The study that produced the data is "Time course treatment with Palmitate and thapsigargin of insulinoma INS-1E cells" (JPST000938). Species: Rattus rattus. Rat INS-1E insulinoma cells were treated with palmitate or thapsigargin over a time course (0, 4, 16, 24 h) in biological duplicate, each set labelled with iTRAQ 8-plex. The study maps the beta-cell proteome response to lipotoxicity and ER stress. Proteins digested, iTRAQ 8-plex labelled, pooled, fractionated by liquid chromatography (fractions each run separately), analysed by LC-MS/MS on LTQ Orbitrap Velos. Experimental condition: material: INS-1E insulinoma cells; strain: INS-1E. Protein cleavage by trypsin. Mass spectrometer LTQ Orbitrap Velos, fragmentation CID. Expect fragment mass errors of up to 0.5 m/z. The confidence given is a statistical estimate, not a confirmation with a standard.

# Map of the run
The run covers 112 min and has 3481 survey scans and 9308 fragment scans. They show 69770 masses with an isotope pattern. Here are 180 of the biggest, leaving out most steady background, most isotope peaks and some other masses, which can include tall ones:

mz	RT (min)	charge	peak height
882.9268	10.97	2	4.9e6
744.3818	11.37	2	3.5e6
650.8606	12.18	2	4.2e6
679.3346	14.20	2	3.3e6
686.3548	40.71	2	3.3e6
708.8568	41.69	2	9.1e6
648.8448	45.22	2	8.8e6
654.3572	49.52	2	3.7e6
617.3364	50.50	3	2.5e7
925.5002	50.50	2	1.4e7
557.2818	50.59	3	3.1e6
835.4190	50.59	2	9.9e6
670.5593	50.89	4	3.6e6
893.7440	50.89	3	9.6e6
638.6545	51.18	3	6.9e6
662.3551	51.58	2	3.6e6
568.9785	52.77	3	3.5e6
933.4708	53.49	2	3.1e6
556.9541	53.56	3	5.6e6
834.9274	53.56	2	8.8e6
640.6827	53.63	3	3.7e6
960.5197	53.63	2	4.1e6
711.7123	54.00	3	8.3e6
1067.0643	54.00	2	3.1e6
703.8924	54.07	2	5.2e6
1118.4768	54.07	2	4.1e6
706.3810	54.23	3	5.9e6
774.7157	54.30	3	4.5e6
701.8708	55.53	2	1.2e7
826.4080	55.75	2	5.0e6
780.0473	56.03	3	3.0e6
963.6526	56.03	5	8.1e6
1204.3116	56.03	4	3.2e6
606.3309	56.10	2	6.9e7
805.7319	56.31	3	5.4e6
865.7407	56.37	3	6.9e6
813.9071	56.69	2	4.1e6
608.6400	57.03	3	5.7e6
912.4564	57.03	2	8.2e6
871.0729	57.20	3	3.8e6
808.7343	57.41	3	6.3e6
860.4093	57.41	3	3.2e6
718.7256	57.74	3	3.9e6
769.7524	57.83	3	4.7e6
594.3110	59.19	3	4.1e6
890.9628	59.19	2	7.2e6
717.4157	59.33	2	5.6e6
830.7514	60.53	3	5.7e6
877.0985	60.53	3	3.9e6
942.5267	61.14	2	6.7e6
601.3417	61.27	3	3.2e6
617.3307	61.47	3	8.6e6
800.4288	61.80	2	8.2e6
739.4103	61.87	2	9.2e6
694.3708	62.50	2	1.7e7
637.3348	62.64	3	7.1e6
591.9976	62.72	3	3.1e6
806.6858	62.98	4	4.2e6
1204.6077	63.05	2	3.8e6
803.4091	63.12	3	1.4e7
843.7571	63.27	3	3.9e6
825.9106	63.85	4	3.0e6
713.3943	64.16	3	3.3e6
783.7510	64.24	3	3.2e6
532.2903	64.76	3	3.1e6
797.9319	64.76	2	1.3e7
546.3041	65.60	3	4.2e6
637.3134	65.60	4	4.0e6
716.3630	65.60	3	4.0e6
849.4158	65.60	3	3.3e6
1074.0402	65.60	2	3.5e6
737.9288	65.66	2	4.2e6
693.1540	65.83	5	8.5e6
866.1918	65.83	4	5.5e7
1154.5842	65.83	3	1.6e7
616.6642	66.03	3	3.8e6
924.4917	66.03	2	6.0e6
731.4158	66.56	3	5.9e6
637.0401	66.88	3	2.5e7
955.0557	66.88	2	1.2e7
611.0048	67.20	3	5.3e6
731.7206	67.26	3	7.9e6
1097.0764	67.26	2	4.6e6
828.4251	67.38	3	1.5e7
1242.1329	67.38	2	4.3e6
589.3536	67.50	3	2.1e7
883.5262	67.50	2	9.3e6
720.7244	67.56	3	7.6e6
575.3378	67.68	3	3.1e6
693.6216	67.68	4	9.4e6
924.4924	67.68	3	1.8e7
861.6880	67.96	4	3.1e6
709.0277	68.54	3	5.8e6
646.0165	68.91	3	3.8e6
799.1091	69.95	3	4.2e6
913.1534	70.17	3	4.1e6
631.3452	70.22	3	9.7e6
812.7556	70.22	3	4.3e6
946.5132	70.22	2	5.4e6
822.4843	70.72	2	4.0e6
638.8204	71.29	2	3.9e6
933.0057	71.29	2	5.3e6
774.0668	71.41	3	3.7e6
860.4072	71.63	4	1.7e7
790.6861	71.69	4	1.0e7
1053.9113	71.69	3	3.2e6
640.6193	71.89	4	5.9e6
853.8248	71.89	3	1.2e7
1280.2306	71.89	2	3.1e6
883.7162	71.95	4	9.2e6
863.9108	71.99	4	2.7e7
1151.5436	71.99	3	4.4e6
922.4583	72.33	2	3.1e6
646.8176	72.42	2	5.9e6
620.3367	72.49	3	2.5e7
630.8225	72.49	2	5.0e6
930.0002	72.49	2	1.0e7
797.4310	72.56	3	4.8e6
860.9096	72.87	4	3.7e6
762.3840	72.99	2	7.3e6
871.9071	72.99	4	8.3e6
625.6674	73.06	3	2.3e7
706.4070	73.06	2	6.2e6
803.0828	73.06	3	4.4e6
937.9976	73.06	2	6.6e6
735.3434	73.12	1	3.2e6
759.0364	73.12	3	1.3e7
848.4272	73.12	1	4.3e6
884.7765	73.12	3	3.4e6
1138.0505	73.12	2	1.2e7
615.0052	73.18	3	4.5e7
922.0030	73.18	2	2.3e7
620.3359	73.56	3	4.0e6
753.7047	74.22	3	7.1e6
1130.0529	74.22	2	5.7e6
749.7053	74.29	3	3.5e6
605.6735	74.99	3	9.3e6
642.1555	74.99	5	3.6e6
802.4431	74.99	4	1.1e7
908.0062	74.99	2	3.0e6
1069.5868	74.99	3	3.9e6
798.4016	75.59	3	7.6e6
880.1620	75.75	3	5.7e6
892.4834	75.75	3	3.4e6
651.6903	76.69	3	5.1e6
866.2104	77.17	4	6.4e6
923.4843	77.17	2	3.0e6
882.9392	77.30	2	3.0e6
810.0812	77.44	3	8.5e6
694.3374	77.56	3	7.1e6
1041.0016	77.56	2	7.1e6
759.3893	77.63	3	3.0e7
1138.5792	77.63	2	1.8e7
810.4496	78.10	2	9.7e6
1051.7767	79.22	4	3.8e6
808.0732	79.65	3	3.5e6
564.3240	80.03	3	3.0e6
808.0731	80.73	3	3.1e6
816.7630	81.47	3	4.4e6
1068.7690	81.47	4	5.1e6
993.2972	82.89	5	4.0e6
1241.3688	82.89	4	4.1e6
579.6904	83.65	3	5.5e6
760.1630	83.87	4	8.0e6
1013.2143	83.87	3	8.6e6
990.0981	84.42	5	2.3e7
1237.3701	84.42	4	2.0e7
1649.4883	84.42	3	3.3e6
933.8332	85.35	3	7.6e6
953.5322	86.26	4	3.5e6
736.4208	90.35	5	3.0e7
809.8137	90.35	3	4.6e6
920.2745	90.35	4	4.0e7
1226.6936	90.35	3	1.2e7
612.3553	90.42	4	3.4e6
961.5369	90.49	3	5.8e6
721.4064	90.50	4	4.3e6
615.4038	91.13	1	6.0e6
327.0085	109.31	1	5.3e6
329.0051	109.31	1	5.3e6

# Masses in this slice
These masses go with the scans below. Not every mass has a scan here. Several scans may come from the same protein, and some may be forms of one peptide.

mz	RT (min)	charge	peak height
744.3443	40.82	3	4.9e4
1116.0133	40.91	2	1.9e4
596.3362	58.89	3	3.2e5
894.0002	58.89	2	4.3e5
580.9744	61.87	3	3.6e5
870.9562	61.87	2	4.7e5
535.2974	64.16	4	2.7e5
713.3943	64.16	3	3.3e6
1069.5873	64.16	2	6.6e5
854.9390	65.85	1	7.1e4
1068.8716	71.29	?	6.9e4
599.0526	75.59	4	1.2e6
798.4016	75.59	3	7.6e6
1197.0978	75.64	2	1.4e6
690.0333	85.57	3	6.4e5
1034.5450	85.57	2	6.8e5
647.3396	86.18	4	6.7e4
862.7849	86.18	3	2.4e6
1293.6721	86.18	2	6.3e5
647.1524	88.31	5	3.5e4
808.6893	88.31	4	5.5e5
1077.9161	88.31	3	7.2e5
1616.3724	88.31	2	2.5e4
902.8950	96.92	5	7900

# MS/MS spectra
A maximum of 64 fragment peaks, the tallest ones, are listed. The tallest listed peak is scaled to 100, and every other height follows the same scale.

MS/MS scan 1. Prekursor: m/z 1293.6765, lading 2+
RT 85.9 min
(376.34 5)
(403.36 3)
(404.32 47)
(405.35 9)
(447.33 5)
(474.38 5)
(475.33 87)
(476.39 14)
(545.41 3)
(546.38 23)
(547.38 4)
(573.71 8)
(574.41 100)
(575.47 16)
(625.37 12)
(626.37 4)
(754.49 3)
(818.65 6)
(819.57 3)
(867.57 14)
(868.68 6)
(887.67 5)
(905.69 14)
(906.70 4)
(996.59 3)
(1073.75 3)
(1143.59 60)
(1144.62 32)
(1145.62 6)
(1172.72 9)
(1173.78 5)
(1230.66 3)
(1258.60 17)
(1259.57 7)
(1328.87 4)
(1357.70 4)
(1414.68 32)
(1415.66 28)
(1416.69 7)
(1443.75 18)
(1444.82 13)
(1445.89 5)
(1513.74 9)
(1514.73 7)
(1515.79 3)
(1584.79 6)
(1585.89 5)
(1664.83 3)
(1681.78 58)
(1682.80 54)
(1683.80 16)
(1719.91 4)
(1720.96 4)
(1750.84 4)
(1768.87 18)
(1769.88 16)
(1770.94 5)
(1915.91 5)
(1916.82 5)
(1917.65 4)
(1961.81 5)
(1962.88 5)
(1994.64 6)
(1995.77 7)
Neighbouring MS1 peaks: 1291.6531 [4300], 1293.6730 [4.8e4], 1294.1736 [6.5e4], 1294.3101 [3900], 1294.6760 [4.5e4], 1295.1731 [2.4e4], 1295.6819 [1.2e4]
Peaks accounted for: 625.37 y(5), 754.49 y(6) +E, 867.57 y(7) +L, 996.59 y(8) +E, 1143.59 y(9) +F, 1258.60 y(10) +D, 1357.70 y(11) +V, 1414.68 y(12) +G, 1513.74 y(13) +V, 1584.79 y(14) +A, 1681.78 y(15) +P, 1768.87 y(16) +S, 1915.91 y(17) +F, 404.32 b(1) +[iTRAQ8plex]-V, 475.33 b(2) +A, 574.41 b(3) +V, 818.65 b(5) +PF, 905.69 b(6) +S, 1073.75 b(8) +PA, 1172.72 b(9) +V, 1328.87 b(11) +GV, 1443.75 b(12) +D, 1719.91 b(14) +FE, 1664.83 y(15)-NH3, 1750.84 y(16)-H2O, 887.67 b(6)-H2O, 376.34 a(1), 447.33 a(2), 546.38 a(3), 405.35 b(1) M+1, 476.39 b(2) M+1, 575.47 b(3) M+1, 626.37 y(5) M+1, 819.57 b(5) M+1, 868.68 y(7) M+1, 906.70 b(6) M+1, 1144.62 y(9) M+1, 1173.78 b(9) M+1, 1259.57 y(10) M+1, 1415.66 y(12) M+1, 1444.82 b(12) M+1, 1514.73 y(13) M+1, 1585.89 y(14) M+1, 1682.80 y(15) M+1, 1720.96 b(14) M+1, 1769.88 y(16) M+1, 1916.82 y(17) M+1
Proposed peptides:
- [iTRAQ8plex]-VAVPFSPAVGVDFELESFSER 0.99

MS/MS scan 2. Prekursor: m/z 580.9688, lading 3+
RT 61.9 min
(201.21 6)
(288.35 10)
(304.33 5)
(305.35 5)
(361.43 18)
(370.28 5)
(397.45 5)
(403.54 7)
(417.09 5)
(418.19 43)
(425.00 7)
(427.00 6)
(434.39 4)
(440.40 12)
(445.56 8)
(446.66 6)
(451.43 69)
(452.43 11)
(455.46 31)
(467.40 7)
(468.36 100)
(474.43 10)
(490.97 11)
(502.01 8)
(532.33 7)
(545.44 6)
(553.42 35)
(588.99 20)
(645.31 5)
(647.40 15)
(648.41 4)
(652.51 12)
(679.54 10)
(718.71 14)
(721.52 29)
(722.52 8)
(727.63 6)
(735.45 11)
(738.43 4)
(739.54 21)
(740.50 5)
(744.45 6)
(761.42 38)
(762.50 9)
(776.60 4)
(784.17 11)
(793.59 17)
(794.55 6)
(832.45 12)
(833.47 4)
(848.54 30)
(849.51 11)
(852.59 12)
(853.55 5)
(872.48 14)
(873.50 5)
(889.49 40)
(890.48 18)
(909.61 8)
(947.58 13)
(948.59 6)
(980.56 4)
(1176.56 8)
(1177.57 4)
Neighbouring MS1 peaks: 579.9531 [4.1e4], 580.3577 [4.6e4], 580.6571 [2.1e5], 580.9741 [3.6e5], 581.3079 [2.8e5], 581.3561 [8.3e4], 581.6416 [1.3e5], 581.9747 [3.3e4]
Peaks accounted for: 288.35 y(2) +IR, 532.33 y(4) +ED, 647.40 y(5) +D, 761.42 y(6) +N, 832.45 y(7) +A, 889.49 y(8) +G, 445.56 y(8) 2+, 502.01 y(9) 2+ +L, 545.44 y(10) 2+ +S, 652.51 b(3) +[iTRAQ8plex]-LYA, 739.54 b(4) +S, 852.59 b(5) +L, 909.61 b(6) +G, 455.46 b(6) 2+, 980.56 b(7) +A, 490.97 b(7) 2+, 727.63 b(11) 2+, 784.17 b(12) 2+ +I, 872.48 y(8)-NH3, 721.52 b(4)-H2O, 718.71 b(11)-H2O 2+, 553.42 a(2), 648.41 y(5) M+1, 722.52 b(4)-H2O M+1, 740.50 b(4) M+1, 762.50 y(6) M+1, 833.47 y(7) M+1, 853.55 b(5) M+1, 873.50 y(8)-NH3 M+1, 890.48 y(8) M+1
Proposed peptides:
- [iTRAQ8plex]-LYASLGANDEDIR 0.90

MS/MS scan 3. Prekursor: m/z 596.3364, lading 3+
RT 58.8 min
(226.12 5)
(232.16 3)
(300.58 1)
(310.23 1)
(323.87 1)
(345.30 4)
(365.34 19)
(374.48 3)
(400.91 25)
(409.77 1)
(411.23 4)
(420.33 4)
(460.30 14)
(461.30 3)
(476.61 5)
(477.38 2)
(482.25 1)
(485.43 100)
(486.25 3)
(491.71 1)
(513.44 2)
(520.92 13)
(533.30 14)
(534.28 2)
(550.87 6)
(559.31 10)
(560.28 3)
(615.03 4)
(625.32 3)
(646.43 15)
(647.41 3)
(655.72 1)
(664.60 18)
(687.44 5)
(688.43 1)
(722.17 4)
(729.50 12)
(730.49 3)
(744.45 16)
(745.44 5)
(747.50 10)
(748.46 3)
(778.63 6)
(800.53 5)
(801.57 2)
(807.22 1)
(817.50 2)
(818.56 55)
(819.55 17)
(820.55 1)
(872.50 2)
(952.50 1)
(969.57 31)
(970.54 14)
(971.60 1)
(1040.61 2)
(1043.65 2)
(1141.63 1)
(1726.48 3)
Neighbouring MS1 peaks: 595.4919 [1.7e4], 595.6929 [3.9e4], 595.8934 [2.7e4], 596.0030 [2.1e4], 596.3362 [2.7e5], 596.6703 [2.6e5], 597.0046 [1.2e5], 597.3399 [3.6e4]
Peaks accounted for: 232.16 y(2) +GR, 345.30 y(3) +L, 460.30 y(4) +D, 559.31 y(5) +V, 687.44 y(6) +Q, 744.45 y(7) +G, 872.50 y(8) +Q, 969.57 y(9) +P, 485.43 y(9) 2+, 1040.61 y(10) +A, 520.92 y(10) 2+, 1141.63 y(11) +T, 420.33 b(1) +[iTRAQ8plex]-D, 533.30 b(2) +L, 646.43 b(3) +I, 747.50 b(4) +T, 818.56 b(5) +A, 1043.65 b(7) +PQ, 550.87 b(8) 2+ +G, 615.03 b(9) 2+ +Q, 664.60 b(10) 2+ +V, 722.17 b(11) 2+ +D, 778.63 b(12) 2+ +L, 729.50 b(4)-H2O, 800.53 b(5)-H2O, 400.91 b(5)-H2O 2+, 461.30 y(4) M+1, 534.28 b(2) M+1, 560.28 y(5) M+1, 647.41 b(3) M+1, 688.43 y(6) M+1, 730.49 b(4)-H2O M+1, 745.44 y(7) M+1, 748.46 b(4) M+1, 801.57 b(5)-H2O M+1, 819.55 b(5) M+1, 970.54 y(9) M+1
Proposed peptides:
- [iTRAQ8plex]-DLITAPQGQVDLGR 0.99

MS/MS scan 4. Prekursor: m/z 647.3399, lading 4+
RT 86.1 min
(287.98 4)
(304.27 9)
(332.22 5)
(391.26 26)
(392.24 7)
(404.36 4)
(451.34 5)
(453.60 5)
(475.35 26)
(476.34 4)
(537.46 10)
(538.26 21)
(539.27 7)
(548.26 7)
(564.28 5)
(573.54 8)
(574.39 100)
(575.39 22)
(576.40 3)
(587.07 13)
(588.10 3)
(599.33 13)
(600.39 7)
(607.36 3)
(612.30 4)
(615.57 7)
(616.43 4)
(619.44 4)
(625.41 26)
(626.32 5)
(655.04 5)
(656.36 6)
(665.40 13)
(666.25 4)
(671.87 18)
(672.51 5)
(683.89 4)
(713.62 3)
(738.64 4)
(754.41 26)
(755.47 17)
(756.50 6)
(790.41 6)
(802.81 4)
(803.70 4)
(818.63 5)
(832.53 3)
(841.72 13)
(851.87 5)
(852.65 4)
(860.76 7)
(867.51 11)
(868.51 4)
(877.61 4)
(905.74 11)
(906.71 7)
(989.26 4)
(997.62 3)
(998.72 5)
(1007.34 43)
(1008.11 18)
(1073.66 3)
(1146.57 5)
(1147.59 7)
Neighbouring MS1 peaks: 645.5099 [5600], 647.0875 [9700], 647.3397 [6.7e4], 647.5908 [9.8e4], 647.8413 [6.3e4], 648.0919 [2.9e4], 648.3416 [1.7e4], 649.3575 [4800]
The same neutral mass as scan 1, in a different charge state and at about the same time. The peaks in common include scan 1's b(2), b(3), b(5), b(6), b(8), y(5), y(6) and y(7).
Peaks accounted for: 304.27 y(2) +ER, 391.26 y(3) +S, 538.26 y(4) +F, 625.41 y(5) +S, 754.41 y(6) +E, 867.51 y(7) +L, 841.72 y(15) 2+, 1007.34 y(18) 2+ +PFS, 404.36 b(1) +[iTRAQ8plex]-V, 475.35 b(2) +A, 574.39 b(3) +V, 818.63 b(5) +PF, 905.74 b(6) +S, 1073.66 b(8) +PA, 537.46 b(8) 2+, 587.07 b(9) 2+ +V, 615.57 b(10) 2+ +G, 607.36 y(5)-H2O, 392.24 y(3) M+1, 476.34 b(2) M+1, 539.27 y(4) M+1, 575.39 b(3) M+1, 626.32 y(5) M+1, 868.51 y(7) M+1, 906.71 b(6) M+1
Proposed peptides:
- [iTRAQ8plex]-VAVPFSPAVGVDFELESFSER 0.99

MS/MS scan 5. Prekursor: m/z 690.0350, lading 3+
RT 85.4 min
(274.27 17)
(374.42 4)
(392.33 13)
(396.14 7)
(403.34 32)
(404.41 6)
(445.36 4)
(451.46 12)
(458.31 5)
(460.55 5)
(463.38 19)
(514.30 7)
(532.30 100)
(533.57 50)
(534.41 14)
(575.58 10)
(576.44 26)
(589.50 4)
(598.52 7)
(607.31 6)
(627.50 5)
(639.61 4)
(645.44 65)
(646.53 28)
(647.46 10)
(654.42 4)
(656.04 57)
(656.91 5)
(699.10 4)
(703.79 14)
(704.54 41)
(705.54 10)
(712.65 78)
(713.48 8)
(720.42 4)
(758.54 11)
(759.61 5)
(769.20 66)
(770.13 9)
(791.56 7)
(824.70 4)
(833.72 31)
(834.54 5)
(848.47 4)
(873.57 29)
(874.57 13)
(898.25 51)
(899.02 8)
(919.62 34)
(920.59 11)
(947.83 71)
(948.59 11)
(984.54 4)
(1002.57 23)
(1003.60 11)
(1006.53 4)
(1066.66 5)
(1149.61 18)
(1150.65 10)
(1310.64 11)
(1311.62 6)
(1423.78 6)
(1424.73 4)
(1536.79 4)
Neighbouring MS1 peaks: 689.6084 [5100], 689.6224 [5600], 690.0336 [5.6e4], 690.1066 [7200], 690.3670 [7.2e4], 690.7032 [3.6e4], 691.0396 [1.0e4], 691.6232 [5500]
Peaks accounted for: 274.27 y(2) +VR, 403.34 y(3) +E, 532.30 y(4) +E, 645.44 y(5) +L, 758.54 y(6) +L, 873.57 y(7) +D, 1002.57 y(8) +E, 1149.61 y(9) +F, 575.58 y(9) 2+, 639.61 y(10) 2+ +Q, 392.33 b(1) +[iTRAQ8plex]-S, 463.38 b(2) +A, 576.44 b(3) +L, 704.54 b(4) +Q, 791.56 b(5) +S, 919.62 b(6) +Q, 1066.66 b(7) +F, 533.57 b(7) 2+, 598.52 b(8) 2+ +E, 1310.64 b(9) +D, 656.04 b(9) 2+, 1423.78 b(10) +L, 712.65 b(10) 2+, 1536.79 b(11) +L, 769.20 b(11) 2+, 833.72 b(12) 2+ +E, 898.25 b(13) 2+ +E, 947.83 b(14) 2+ +V, 514.30 y(4)-H2O, 627.50 y(5)-H2O, 984.54 y(8)-H2O, 445.36 b(2)-H2O, 589.50 b(8)-H2O 2+, 824.70 b(12)-H2O 2+, 404.41 y(3) M+1, 646.53 y(5) M+1, 705.54 b(4) M+1, 759.61 y(6) M+1, 874.57 y(7) M+1, 920.59 b(6) M+1, 1003.60 y(8) M+1, 1150.65 y(9) M+1, 1311.62 b(9) M+1, 1424.73 b(10) M+1
Proposed peptides:
- [iTRAQ8plex]-SALQSQFEDLLEEVR 0.99

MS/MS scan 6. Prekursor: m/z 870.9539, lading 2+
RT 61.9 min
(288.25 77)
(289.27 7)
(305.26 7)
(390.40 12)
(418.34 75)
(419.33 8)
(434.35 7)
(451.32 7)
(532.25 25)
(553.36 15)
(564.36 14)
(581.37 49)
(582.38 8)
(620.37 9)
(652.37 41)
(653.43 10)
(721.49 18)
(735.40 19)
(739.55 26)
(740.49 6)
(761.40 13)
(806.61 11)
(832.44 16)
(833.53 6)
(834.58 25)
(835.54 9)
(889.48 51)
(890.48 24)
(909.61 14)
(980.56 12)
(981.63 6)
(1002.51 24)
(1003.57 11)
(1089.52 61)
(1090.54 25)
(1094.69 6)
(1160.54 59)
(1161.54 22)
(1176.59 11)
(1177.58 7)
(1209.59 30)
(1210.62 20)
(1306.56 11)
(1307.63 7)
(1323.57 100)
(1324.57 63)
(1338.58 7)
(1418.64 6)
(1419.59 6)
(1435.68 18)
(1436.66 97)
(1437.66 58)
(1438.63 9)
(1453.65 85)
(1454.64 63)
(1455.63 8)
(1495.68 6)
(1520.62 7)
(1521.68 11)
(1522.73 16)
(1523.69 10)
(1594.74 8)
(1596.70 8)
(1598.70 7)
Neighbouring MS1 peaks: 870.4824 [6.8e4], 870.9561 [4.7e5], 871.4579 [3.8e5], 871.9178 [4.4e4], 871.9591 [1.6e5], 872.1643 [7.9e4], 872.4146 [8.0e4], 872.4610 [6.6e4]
Same neutral mass as scan 2, at another charge and at about the same time. The peaks in common include scan 2's b(4), b(6), b(7), y(2), y(4), y(6), y(7) and y(8).
Peaks accounted for: 288.25 y(2) +IR, 532.25 y(4) +ED, 761.40 y(6) +ND, 832.44 y(7) +A, 889.48 y(8) +G, 1002.51 y(9) +L, 1089.52 y(10) +S, 1160.54 y(11) +A, 1323.57 y(12) +Y, 418.34 b(1) +[iTRAQ8plex]-L, 581.37 b(2) +Y, 652.37 b(3) +A, 739.55 b(4) +S, 909.61 b(6) +LG, 980.56 b(7) +A, 1094.69 b(8) +N, 1209.59 b(9) +D, 1338.58 b(10) +E, 1453.65 b(11) +D, 1306.56 y(12)-NH3, 564.36 b(2)-NH3, 721.49 b(4)-H2O, 834.58 b(5)-H2O, 1435.68 b(11)-H2O, 1436.66 b(11)-NH3, 390.40 a(1), 553.36 a(2), 419.33 b(1) M+1, 582.38 b(2) M+1, 653.43 b(3) M+1, 740.49 b(4) M+1, 833.53 y(7) M+1, 835.54 b(5)-H2O M+1, 890.48 y(8) M+1, 981.63 b(7) M+1, 1003.57 y(9) M+1, 1090.54 y(10) M+1, 1161.54 y(11) M+1, 1210.62 b(9) M+1, 1307.63 y(12)-NH3 M+1, 1324.57 y(12) M+1, 1437.66 b(11)-NH3 M+1, 1454.64 b(11) M+1
Proposed peptides:
- [iTRAQ8plex]-LYASLGANDEDIR 0.99

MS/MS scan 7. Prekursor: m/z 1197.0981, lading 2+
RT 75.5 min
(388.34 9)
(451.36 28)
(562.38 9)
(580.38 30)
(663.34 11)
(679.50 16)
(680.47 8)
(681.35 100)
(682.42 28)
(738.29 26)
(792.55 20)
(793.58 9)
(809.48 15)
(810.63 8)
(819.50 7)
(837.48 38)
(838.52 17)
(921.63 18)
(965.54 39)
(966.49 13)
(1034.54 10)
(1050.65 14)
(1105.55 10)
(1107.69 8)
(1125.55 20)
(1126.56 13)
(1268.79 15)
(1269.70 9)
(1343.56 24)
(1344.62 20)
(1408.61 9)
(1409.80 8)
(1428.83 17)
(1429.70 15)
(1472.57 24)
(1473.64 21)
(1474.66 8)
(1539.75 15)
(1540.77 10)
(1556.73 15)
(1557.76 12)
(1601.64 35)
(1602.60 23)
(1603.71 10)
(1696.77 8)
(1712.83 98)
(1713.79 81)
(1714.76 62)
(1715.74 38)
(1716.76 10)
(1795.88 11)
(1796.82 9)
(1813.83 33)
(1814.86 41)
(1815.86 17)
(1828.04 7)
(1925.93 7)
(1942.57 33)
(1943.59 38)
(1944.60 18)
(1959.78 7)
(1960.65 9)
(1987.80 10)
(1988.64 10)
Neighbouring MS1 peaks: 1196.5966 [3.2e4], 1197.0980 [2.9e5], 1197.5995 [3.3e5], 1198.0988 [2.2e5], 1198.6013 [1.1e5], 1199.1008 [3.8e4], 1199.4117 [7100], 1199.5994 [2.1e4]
Peaks accounted for: 451.36 y(1) +K[iTRAQ8plex], 580.38 y(2) +E, 679.50 y(3) +V, 792.55 y(4) +L, 921.63 y(5) +E, 1050.65 y(6) +E, 1268.79 y(8) +AF, 1428.83 y(9) +C[Carbamidomethyl], 1556.73 y(10) +Q, 1712.83 y(12) +GV, 1828.04 y(13) +D, 1987.80 y(14) +C[Carbamidomethyl], 681.35 b(3) +[iTRAQ8plex]-TC[Carbamidomethyl]D, 738.29 b(4) +G, 837.48 b(5) +V, 965.54 b(6) +Q, 1125.55 b(7) +C[Carbamidomethyl], 1343.56 b(9) +AF, 1472.57 b(10) +E, 1601.64 b(11) +E, 1813.83 b(13) +LV, 562.38 y(2)-H2O, 1539.75 y(10)-NH3, 663.34 b(3)-H2O, 1107.69 b(7)-H2O, 1696.77 b(12)-H2O, 1795.88 b(13)-H2O, 1925.93 b(14)-NH3, 809.48 a(5), 680.47 y(3) M+1, 682.42 b(3) M+1, 793.58 y(4) M+1, 838.52 b(5) M+1, 966.49 b(6) M+1, 1126.56 b(7) M+1, 1269.70 y(8) M+1, 1344.62 b(9) M+1, 1429.70 y(9) M+1, 1473.64 b(10) M+1, 1540.77 y(10)-NH3 M+1, 1557.76 y(10) M+1, 1602.60 b(11) M+1, 1713.79 y(12) M+1, 1814.86 b(13) M+1, 1988.64 y(14) M+1
Proposed peptides:
- [iTRAQ8plex]-TC[Carbamidomethyl]DGVQC[Carbamidomethyl]AFEELVEK[iTRAQ8plex] 0.99

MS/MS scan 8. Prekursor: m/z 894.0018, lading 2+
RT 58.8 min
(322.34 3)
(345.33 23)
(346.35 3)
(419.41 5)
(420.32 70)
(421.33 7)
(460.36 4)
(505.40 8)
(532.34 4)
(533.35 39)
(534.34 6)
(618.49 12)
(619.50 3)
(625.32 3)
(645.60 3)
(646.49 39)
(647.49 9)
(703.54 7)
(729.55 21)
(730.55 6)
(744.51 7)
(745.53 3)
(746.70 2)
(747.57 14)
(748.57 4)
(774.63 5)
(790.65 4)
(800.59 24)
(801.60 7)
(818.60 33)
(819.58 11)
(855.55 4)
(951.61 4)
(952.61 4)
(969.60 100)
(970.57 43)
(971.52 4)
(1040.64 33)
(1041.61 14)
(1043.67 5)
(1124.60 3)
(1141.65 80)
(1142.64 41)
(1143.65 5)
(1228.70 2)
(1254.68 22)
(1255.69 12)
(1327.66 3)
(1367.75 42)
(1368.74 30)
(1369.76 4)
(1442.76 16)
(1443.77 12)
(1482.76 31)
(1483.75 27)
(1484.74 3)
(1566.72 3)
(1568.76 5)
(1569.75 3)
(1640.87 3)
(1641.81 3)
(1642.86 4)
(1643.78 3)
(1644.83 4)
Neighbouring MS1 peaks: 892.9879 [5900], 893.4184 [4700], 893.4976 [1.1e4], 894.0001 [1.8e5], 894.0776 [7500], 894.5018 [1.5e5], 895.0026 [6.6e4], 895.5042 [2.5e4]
Same neutral mass as scan 3, in a different charge state and at about the same time. Recurring here: that scan's b(5), b(7), y(3), y(4), y(7), y(9), y(10) and y(11).
Peaks accounted for: 345.33 y(3) +LGR, 460.36 y(4) +D, 744.51 y(7) +GQV, 969.60 y(9) +PQ, 1040.64 y(10) +A, 1141.65 y(11) +T, 1254.68 y(12) +I, 1367.75 y(13) +L, 420.32 b(1) +[iTRAQ8plex]-D, 533.35 b(2) +L, 646.49 b(3) +I, 747.57 b(4) +T, 818.60 b(5) +A, 1043.67 b(7) +PQ, 1228.70 b(9) +GQ, 1442.76 b(11) +VD, 855.55 y(8)-NH3, 951.61 y(9)-H2O, 952.61 y(9)-NH3, 1124.60 y(11)-NH3, 729.55 b(4)-H2O, 800.59 b(5)-H2O, 505.40 a(2), 618.49 a(3), 790.65 a(5), 421.33 b(1) M+1, 534.34 b(2) M+1, 647.49 b(3) M+1, 745.53 y(7) M+1, 748.57 b(4) M+1, 801.60 b(5)-H2O M+1, 819.58 b(5) M+1, 970.57 y(9) M+1, 1041.61 y(10) M+1, 1142.64 y(11) M+1, 1255.69 y(12) M+1, 1368.74 y(13) M+1, 1443.77 b(11) M+1
Proposed peptides:
- [iTRAQ8plex]-DLITAPQGQVDLGR 0.99

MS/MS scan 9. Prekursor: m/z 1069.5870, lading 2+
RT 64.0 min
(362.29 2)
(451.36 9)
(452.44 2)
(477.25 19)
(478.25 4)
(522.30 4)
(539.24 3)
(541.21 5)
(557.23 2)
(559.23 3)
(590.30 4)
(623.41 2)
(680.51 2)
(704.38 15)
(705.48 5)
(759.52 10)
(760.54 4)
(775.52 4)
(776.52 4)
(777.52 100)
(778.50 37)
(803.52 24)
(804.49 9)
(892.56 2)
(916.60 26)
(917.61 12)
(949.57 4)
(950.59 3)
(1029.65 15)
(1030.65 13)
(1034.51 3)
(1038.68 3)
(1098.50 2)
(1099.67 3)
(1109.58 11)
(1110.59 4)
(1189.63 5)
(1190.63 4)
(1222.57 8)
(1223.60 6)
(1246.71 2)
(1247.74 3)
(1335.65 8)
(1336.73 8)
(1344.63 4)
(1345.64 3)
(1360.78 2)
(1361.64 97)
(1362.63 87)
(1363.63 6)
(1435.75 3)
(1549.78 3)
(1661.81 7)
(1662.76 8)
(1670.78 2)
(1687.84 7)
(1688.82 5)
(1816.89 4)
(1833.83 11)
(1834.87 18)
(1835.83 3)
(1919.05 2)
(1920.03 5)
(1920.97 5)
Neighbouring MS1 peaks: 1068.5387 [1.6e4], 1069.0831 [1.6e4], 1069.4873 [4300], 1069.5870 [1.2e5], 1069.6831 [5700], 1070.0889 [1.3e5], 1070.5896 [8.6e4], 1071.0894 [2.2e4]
Peaks accounted for: 451.36 y(1) +K[iTRAQ8plex], 522.30 y(2) +A, 623.41 y(3) +T, 680.51 y(4) +G, 777.52 y(5) +P, 892.56 y(6) +D, 949.57 y(7) +G, 1109.58 y(8) +C[Carbamidomethyl], 1222.57 y(9) +L, 1335.65 y(10) +L, 1661.81 y(13) +INV, 362.29 b(1) +[iTRAQ8plex]-G, 477.25 b(2) +D, 590.30 b(3) +I, 704.38 b(4) +N, 803.52 b(5) +V, 916.60 b(6) +L, 1029.65 b(7) +L, 1189.63 b(8) +C[Carbamidomethyl], 1246.71 b(9) +G, 1361.64 b(10) +D, 1687.84 b(14), 759.52 y(5)-H2O, 1344.63 b(10)-NH3, 1670.78 b(14)-NH3, 775.52 a(5), 452.44 y(1) M+1, 478.25 b(2) M+1, 705.48 b(4) M+1, 778.50 y(5) M+1, 804.49 b(5) M+1, 917.61 b(6) M+1, 950.59 y(7) M+1, 1110.59 y(8) M+1, 1190.63 b(8) M+1, 1223.60 y(9) M+1, 1336.73 y(10) M+1, 1345.64 b(10)-NH3 M+1, 1362.63 b(10) M+1, 1662.76 y(13) M+1, 1688.82 b(14) M+1
Proposed peptides:
- [iTRAQ8plex]-GDINVLLC[Carbamidomethyl]GDPGTAK[iTRAQ8plex] 0.99

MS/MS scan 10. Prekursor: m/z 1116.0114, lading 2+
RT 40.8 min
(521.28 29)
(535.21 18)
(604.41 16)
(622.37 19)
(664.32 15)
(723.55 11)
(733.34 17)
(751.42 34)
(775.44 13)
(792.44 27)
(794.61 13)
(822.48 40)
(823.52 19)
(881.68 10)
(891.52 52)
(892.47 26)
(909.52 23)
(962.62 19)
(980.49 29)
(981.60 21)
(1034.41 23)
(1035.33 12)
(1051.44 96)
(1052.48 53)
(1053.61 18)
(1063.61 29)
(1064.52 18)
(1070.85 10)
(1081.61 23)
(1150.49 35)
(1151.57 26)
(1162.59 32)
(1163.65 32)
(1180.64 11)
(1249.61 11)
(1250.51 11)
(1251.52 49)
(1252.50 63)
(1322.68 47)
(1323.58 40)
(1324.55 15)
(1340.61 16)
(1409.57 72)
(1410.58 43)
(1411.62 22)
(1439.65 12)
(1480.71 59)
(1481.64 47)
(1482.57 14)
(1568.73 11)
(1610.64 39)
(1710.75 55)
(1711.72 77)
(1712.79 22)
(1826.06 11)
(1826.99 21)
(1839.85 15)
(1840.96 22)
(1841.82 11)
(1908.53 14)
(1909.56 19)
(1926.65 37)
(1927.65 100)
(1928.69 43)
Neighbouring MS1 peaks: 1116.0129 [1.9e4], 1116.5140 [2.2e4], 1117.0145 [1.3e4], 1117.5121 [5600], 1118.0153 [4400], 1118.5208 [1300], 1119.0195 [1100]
Peaks accounted for: 535.21 y(4), 664.32 y(5) +E, 792.44 y(6) +Q, 1051.44 y(8) +C[Carbamidomethyl]V, 1150.49 y(9) +V, 1251.52 y(10) +T, 1322.68 y(11) +A, 1409.57 y(12) +S, 1480.71 y(13) +A, 1710.75 y(15) +TE, 1839.85 y(16) +E, 521.28 b(2) +[iTRAQ8plex]-SE, 622.37 b(3) +T, 751.42 b(4) +E, 822.48 b(5) +A, 909.52 b(6) +S, 980.49 b(7) +A, 1081.61 b(8) +T, 1180.64 b(9) +V, 1340.61 b(10) +C[Carbamidomethyl], 1439.65 b(11) +V, 1034.41 y(8)-NH3, 604.41 b(3)-H2O, 733.34 b(4)-H2O, 962.62 b(7)-H2O, 1063.61 b(8)-H2O, 1162.59 b(9)-H2O, 891.52 y(7) or b(6)-H2O, 823.52 b(5) M+1, 981.60 b(7) M+1, 1035.33 y(8)-NH3 M+1, 1052.48 y(8) M+1, 1064.52 b(8)-H2O M+1, 1151.57 y(9) M+1, 1323.58 y(11) M+1, 1410.58 y(12) M+1, 1481.64 y(13) M+1
Proposed peptides:
- [iTRAQ8plex]-SETEASATVC[Carbamidomethyl]VQEEC[Carbamidomethyl]AR 0.99

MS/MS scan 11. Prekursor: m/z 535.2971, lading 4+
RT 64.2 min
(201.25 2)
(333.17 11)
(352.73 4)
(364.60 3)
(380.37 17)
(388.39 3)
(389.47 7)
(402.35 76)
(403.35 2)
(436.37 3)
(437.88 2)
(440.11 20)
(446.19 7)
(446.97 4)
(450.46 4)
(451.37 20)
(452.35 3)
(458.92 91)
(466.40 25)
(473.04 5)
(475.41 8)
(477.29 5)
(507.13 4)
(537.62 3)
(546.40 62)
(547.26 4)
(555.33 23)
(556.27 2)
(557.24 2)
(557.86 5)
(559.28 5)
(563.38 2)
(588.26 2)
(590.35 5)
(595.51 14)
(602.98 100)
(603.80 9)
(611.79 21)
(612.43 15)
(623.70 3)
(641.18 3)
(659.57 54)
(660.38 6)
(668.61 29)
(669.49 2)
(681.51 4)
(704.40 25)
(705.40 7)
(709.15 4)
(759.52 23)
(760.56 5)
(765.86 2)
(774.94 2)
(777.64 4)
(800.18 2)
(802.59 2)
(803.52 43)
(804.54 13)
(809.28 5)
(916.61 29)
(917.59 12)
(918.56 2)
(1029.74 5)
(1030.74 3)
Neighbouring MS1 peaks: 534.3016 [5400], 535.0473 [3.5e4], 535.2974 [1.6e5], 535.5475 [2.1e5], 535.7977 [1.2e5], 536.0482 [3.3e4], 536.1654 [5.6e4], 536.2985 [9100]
The same neutral mass as scan 9, at another charge and at about the same time. Shared peaks include that scan's b(2), b(3), b(4), b(5), b(6), b(7), y(1) and y(5).
Peaks accounted for: 451.37 y(1) +K[iTRAQ8plex], 777.64 y(5), 389.47 y(5) 2+, 475.41 y(7) 2+ +GD, 555.33 y(8) 2+ +C[Carbamidomethyl], 611.79 y(9) 2+ +L, 668.61 y(10) 2+ +L, 477.29 b(2) +[iTRAQ8plex]-GD, 590.35 b(3) +I, 704.40 b(4) +N, 803.52 b(5) +V, 402.35 b(5) 2+, 916.61 b(6) +L, 458.92 b(6) 2+, 1029.74 b(7) +L, 595.51 b(8) 2+ +C[Carbamidomethyl], 681.51 b(10) 2+ +GD, 759.52 y(5)-H2O, 466.40 y(7)-H2O 2+, 546.40 y(8)-H2O 2+, 602.98 y(9)-H2O 2+, 659.57 y(10)-H2O 2+, 452.35 y(1) M+1, 705.40 b(4) M+1, 804.54 b(5) M+1, 917.59 b(6) M+1, 1030.74 b(7) M+1
Proposed peptides:
- [iTRAQ8plex]-GDINVLLC[Carbamidomethyl]GDPGTAK[iTRAQ8plex] 0.99

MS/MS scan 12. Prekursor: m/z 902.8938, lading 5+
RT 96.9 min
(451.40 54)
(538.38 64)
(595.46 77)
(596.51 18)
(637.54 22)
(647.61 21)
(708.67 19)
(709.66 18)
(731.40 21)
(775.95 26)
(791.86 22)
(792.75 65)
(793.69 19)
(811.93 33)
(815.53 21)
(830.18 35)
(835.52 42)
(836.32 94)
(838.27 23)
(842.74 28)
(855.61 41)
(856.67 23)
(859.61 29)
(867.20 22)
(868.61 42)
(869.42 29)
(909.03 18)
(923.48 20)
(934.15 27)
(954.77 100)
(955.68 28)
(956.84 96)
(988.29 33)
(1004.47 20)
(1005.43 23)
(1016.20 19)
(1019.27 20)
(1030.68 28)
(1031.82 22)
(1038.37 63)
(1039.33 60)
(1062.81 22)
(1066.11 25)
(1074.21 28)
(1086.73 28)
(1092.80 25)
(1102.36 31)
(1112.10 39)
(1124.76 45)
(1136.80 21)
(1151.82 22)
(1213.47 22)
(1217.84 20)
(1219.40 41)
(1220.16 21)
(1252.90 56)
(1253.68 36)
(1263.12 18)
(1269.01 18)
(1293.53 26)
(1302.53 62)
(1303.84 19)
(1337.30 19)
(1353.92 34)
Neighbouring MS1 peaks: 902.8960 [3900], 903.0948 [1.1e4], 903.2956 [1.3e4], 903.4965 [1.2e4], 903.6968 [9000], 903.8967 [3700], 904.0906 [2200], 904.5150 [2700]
Peaks accounted for: 451.40 y(1) +K[iTRAQ8plex], 538.38 y(2) +S, 595.46 y(3) +G, 708.67 y(4) +L, 855.61 y(5) +M[Oxidation], 1124.76 y(8) +GLV, 1004.47 y(18) 2+, 1151.82 b(7), 792.75 b(8) 2+ +K[iTRAQ8plex], 956.84 b(11) 2+ +TNL, 1038.37 b(12) 2+ +Y, 1102.36 b(13) 2+ +Q, 1252.90 b(16) 2+ +DDA, 1302.53 b(17) 2+ +V, 954.77 y(17) 2+ or y(6), 596.51 y(3) M+1, 856.67 y(5) M+1
Proposed peptides:
- [iTRAQ8plex]-QDVYDLLK[iTRAQ8plex]TNLYQDDAVTGEAAGLALGLVM[Oxidation]LGSK[iTRAQ8plex] 0.99

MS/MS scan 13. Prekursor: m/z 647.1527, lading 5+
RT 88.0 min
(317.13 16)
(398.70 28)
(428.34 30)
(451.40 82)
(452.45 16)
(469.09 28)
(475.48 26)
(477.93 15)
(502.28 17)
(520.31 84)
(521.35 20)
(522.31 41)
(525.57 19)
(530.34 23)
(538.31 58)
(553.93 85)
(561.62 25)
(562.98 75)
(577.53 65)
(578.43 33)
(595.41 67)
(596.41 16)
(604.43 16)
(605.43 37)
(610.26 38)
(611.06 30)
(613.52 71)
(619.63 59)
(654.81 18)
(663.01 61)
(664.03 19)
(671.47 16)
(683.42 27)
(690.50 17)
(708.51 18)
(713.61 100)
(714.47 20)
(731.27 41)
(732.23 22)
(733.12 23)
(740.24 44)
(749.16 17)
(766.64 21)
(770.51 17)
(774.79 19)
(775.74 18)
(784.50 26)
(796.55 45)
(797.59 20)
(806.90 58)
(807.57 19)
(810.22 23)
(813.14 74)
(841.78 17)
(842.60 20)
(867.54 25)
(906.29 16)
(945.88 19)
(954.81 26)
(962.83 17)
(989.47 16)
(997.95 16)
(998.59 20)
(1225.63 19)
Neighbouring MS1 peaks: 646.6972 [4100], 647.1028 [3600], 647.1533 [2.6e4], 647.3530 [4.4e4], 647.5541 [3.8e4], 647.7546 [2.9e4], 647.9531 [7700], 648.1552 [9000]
Against scan 12, this peptide measures about 1278.71 Da lighter. Shared peaks include scan 12's y(1), y(2), y(3) and y(4).
Peaks accounted for: 451.40 y(1) +K[iTRAQ8plex], 538.31 y(2) +S, 595.41 y(3) +G, 708.51 y(4) +L, 428.34 y(5) 2+ +M[Oxidation], 477.93 y(6) 2+ +V, 562.98 y(8) 2+ +GL, 619.63 y(9) 2+ +L, 740.24 y(12) 2+ +GLA, 520.31 b(2) +[iTRAQ8plex]-TN, 796.55 b(4) +LY, 1225.63 b(8), 906.29 b(15) 2+, 962.83 b(16) 2+ +L, 997.95 b(17) 2+ +A, 690.50 y(4)-H2O, 502.28 b(2)-H2O, 605.43 a(3), 954.81 y(17) 2+ or y(6), 452.45 y(1) M+1, 521.35 b(2) M+1, 596.41 y(3) M+1, 797.59 b(4) M+1
Proposed peptides:
- [iTRAQ8plex]-TNLYQDDAVTGEAAGLALGLVM[Oxidation]LGSK[iTRAQ8plex] 0.99

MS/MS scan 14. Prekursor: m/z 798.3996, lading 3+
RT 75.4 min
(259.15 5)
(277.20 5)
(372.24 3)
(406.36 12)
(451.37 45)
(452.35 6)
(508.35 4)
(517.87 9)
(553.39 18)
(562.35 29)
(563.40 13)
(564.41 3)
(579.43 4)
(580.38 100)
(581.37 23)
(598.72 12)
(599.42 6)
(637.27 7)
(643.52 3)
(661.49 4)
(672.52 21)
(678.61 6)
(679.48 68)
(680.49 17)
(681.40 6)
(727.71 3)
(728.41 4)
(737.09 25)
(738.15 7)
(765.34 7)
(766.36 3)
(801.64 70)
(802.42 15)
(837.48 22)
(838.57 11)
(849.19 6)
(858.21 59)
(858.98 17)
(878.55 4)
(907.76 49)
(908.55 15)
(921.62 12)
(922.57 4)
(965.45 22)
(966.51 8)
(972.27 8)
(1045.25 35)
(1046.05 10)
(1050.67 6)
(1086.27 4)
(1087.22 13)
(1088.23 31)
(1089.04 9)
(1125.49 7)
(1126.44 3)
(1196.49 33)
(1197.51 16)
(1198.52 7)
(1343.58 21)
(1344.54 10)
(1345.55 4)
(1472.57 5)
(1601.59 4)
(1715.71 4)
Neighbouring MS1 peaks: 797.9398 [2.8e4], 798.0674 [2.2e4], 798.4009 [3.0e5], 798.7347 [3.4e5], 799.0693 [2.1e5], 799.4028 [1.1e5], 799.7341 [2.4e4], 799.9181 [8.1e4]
Same neutral mass as scan 7, in a different charge state and at about the same time. Recurring here: scan 7's b(9), b(10), b(11), y(1), y(2), y(3), y(5) and y(6).
Peaks accounted for: 451.37 y(1) +K[iTRAQ8plex], 580.38 y(2) +E, 679.48 y(3) +V, 921.62 y(5) +EL, 1050.67 y(6) +E, 599.42 y(7) 2+ +F, 406.36 b(1) +[iTRAQ8plex]-T, 837.48 b(5), 965.45 b(6) +Q, 1125.49 b(7) +C[Carbamidomethyl], 1196.49 b(8) +A, 598.72 b(8) 2+, 1343.58 b(9) +F, 672.52 b(9) 2+, 1472.57 b(10) +E, 737.09 b(10) 2+, 1601.59 b(11) +E, 801.64 b(11) 2+, 858.21 b(12) 2+ +L, 907.76 b(13) 2+ +V, 972.27 b(14) 2+ +E, 562.35 y(2)-H2O, 661.49 y(3)-H2O, 452.35 y(1) M+1, 581.37 y(2) M+1, 680.49 y(3) M+1, 838.57 b(5) M+1, 922.57 y(5) M+1, 966.51 b(6) M+1, 1126.44 b(7) M+1, 1197.51 b(8) M+1, 1344.54 b(9) M+1
Proposed peptides:
- [iTRAQ8plex]-TC[Carbamidomethyl]DGVQC[Carbamidomethyl]AFEELVEK[iTRAQ8plex] 0.99

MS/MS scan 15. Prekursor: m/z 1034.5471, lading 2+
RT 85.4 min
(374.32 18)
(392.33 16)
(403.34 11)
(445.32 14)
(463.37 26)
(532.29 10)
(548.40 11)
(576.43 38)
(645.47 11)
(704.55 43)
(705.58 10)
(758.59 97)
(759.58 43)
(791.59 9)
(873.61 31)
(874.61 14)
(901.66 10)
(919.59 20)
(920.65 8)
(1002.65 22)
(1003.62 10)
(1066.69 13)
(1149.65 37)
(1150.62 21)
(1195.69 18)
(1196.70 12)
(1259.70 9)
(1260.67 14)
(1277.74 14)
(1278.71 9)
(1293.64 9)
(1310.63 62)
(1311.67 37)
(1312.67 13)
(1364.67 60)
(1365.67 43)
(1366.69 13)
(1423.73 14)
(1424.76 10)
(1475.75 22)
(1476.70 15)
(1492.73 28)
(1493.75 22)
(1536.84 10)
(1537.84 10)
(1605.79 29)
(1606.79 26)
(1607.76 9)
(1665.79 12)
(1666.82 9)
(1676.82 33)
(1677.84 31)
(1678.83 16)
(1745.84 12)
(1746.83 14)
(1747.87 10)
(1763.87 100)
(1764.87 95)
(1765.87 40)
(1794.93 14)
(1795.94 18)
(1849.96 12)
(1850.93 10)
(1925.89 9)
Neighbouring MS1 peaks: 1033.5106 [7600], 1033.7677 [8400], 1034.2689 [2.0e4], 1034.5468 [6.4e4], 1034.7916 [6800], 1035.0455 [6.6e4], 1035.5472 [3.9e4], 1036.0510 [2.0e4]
The same neutral mass as scan 5, in a different charge state and at about the same time. Shared peaks include that scan's b(11), y(3), y(4), y(5), y(6), y(7), y(8) and y(9).
Peaks accounted for: 403.34 y(3) +EVR, 532.29 y(4) +E, 645.47 y(5) +L, 758.59 y(6) +L, 873.61 y(7) +D, 1002.65 y(8) +E, 1149.65 y(9) +F, 1277.74 y(10) +Q, 1364.67 y(11) +S, 1492.73 y(12) +Q, 1605.79 y(13) +L, 1676.82 y(14) +A, 392.33 b(1) +[iTRAQ8plex]-S, 463.37 b(2) +A, 576.43 b(3) +L, 704.55 b(4) +Q, 791.59 b(5) +S, 919.59 b(6) +Q, 1066.69 b(7) +F, 1195.69 b(8) +E, 1310.63 b(9) +D, 1423.73 b(10) +L, 1536.84 b(11) +L, 1665.79 b(12) +E, 1794.93 b(13) +E, 1259.70 y(10)-H2O, 1260.67 y(10)-NH3, 1475.75 y(12)-NH3, 445.32 b(2)-H2O, 901.66 b(6)-H2O, 1293.64 b(9)-NH3, 548.40 a(3), 705.58 b(4) M+1, 759.58 y(6) M+1, 874.61 y(7) M+1, 920.65 b(6) M+1, 1003.62 y(8) M+1, 1150.62 y(9) M+1, 1196.70 b(8) M+1, 1278.71 y(10) M+1, 1311.67 b(9) M+1, 1365.67 y(11) M+1, 1424.76 b(10) M+1, 1476.70 y(12)-NH3 M+1, 1493.75 y(12) M+1, 1537.84 b(11) M+1, 1606.79 y(13) M+1, 1666.82 b(12) M+1, 1677.84 y(14) M+1, 1795.94 b(13) M+1
Proposed peptides:
- [iTRAQ8plex]-SALQSQFEDLLEEVR 0.99

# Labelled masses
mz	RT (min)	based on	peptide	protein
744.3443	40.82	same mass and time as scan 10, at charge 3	[iTRAQ8plex]-SETEASATVC[Carbamidomethyl]VQEEC[Carbamidomethyl]AR	Akap9
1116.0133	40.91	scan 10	[iTRAQ8plex]-SETEASATVC[Carbamidomethyl]VQEEC[Carbamidomethyl]AR	Akap9
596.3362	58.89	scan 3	[iTRAQ8plex]-DLITAPQGQVDLGR	Fdps
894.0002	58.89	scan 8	[iTRAQ8plex]-DLITAPQGQVDLGR	Fdps
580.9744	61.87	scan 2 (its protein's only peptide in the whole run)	[iTRAQ8plex]-LYASLGANDEDIR	Armc8 (rests on one peptide)
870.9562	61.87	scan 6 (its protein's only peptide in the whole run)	[iTRAQ8plex]-LYASLGANDEDIR	Armc8 (rests on one peptide)
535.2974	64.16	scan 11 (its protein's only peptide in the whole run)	[iTRAQ8plex]-GDINVLLC[Carbamidomethyl]GDPGTAK[iTRAQ8plex]	Mcm2 (rests on one peptide)
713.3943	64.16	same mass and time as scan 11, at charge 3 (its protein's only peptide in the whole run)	[iTRAQ8plex]-GDINVLLC[Carbamidomethyl]GDPGTAK[iTRAQ8plex]	Mcm2 (rests on one peptide)
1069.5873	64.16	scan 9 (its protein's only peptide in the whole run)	[iTRAQ8plex]-GDINVLLC[Carbamidomethyl]GDPGTAK[iTRAQ8plex]	Mcm2 (rests on one peptide)
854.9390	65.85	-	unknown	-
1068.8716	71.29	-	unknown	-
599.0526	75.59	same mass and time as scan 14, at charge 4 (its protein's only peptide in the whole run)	[iTRAQ8plex]-TC[Carbamidomethyl]DGVQC[Carbamidomethyl]AFEELVEK[iTRAQ8plex]	Rab18 (rests on one peptide)
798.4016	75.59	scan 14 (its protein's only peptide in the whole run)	[iTRAQ8plex]-TC[Carbamidomethyl]DGVQC[Carbamidomethyl]AFEELVEK[iTRAQ8plex]	Rab18 (rests on one peptide)
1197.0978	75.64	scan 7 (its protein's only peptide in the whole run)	[iTRAQ8plex]-TC[Carbamidomethyl]DGVQC[Carbamidomethyl]AFEELVEK[iTRAQ8plex]	Rab18 (rests on one peptide)
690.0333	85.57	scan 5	[iTRAQ8plex]-SALQSQFEDLLEEVR	Akap9
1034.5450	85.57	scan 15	[iTRAQ8plex]-SALQSQFEDLLEEVR	Akap9
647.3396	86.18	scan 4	[iTRAQ8plex]-VAVPFSPAVGVDFELESFSER	Cpe
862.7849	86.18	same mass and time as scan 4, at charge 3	[iTRAQ8plex]-VAVPFSPAVGVDFELESFSER	Cpe
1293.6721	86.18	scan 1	[iTRAQ8plex]-VAVPFSPAVGVDFELESFSER	Cpe
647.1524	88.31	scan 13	[iTRAQ8plex]-TNLYQDDAVTGEAAGLALGLVM[Oxidation]LGSK[iTRAQ8plex]	Psmd1
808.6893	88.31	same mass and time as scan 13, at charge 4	[iTRAQ8plex]-TNLYQDDAVTGEAAGLALGLVM[Oxidation]LGSK[iTRAQ8plex]	Psmd1
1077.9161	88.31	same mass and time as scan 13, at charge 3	[iTRAQ8plex]-TNLYQDDAVTGEAAGLALGLVM[Oxidation]LGSK[iTRAQ8plex]	Psmd1
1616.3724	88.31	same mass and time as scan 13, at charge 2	[iTRAQ8plex]-TNLYQDDAVTGEAAGLALGLVM[Oxidation]LGSK[iTRAQ8plex]	Psmd1
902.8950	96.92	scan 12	[iTRAQ8plex]-QDVYDLLK[iTRAQ8plex]TNLYQDDAVTGEAAGLALGLVM[Oxidation]LGSK[iTRAQ8plex]	Psmd1

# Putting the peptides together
- Scans 5, 10 and 15: 2 peptides of A-kinase anchoring protein 9 (Akap9, A0A0G2K548, Rattus norvegicus). These scans cover residues 504-518 and 1726-1742 of its 3847 residues.
- Scans 12 and 13: 2 peptides of 26S proteasome non-ATPase regulatory subunit 1 (Psmd1, O88761, Rattus norvegicus). These scans cover residues 491-524 of its 953 residues.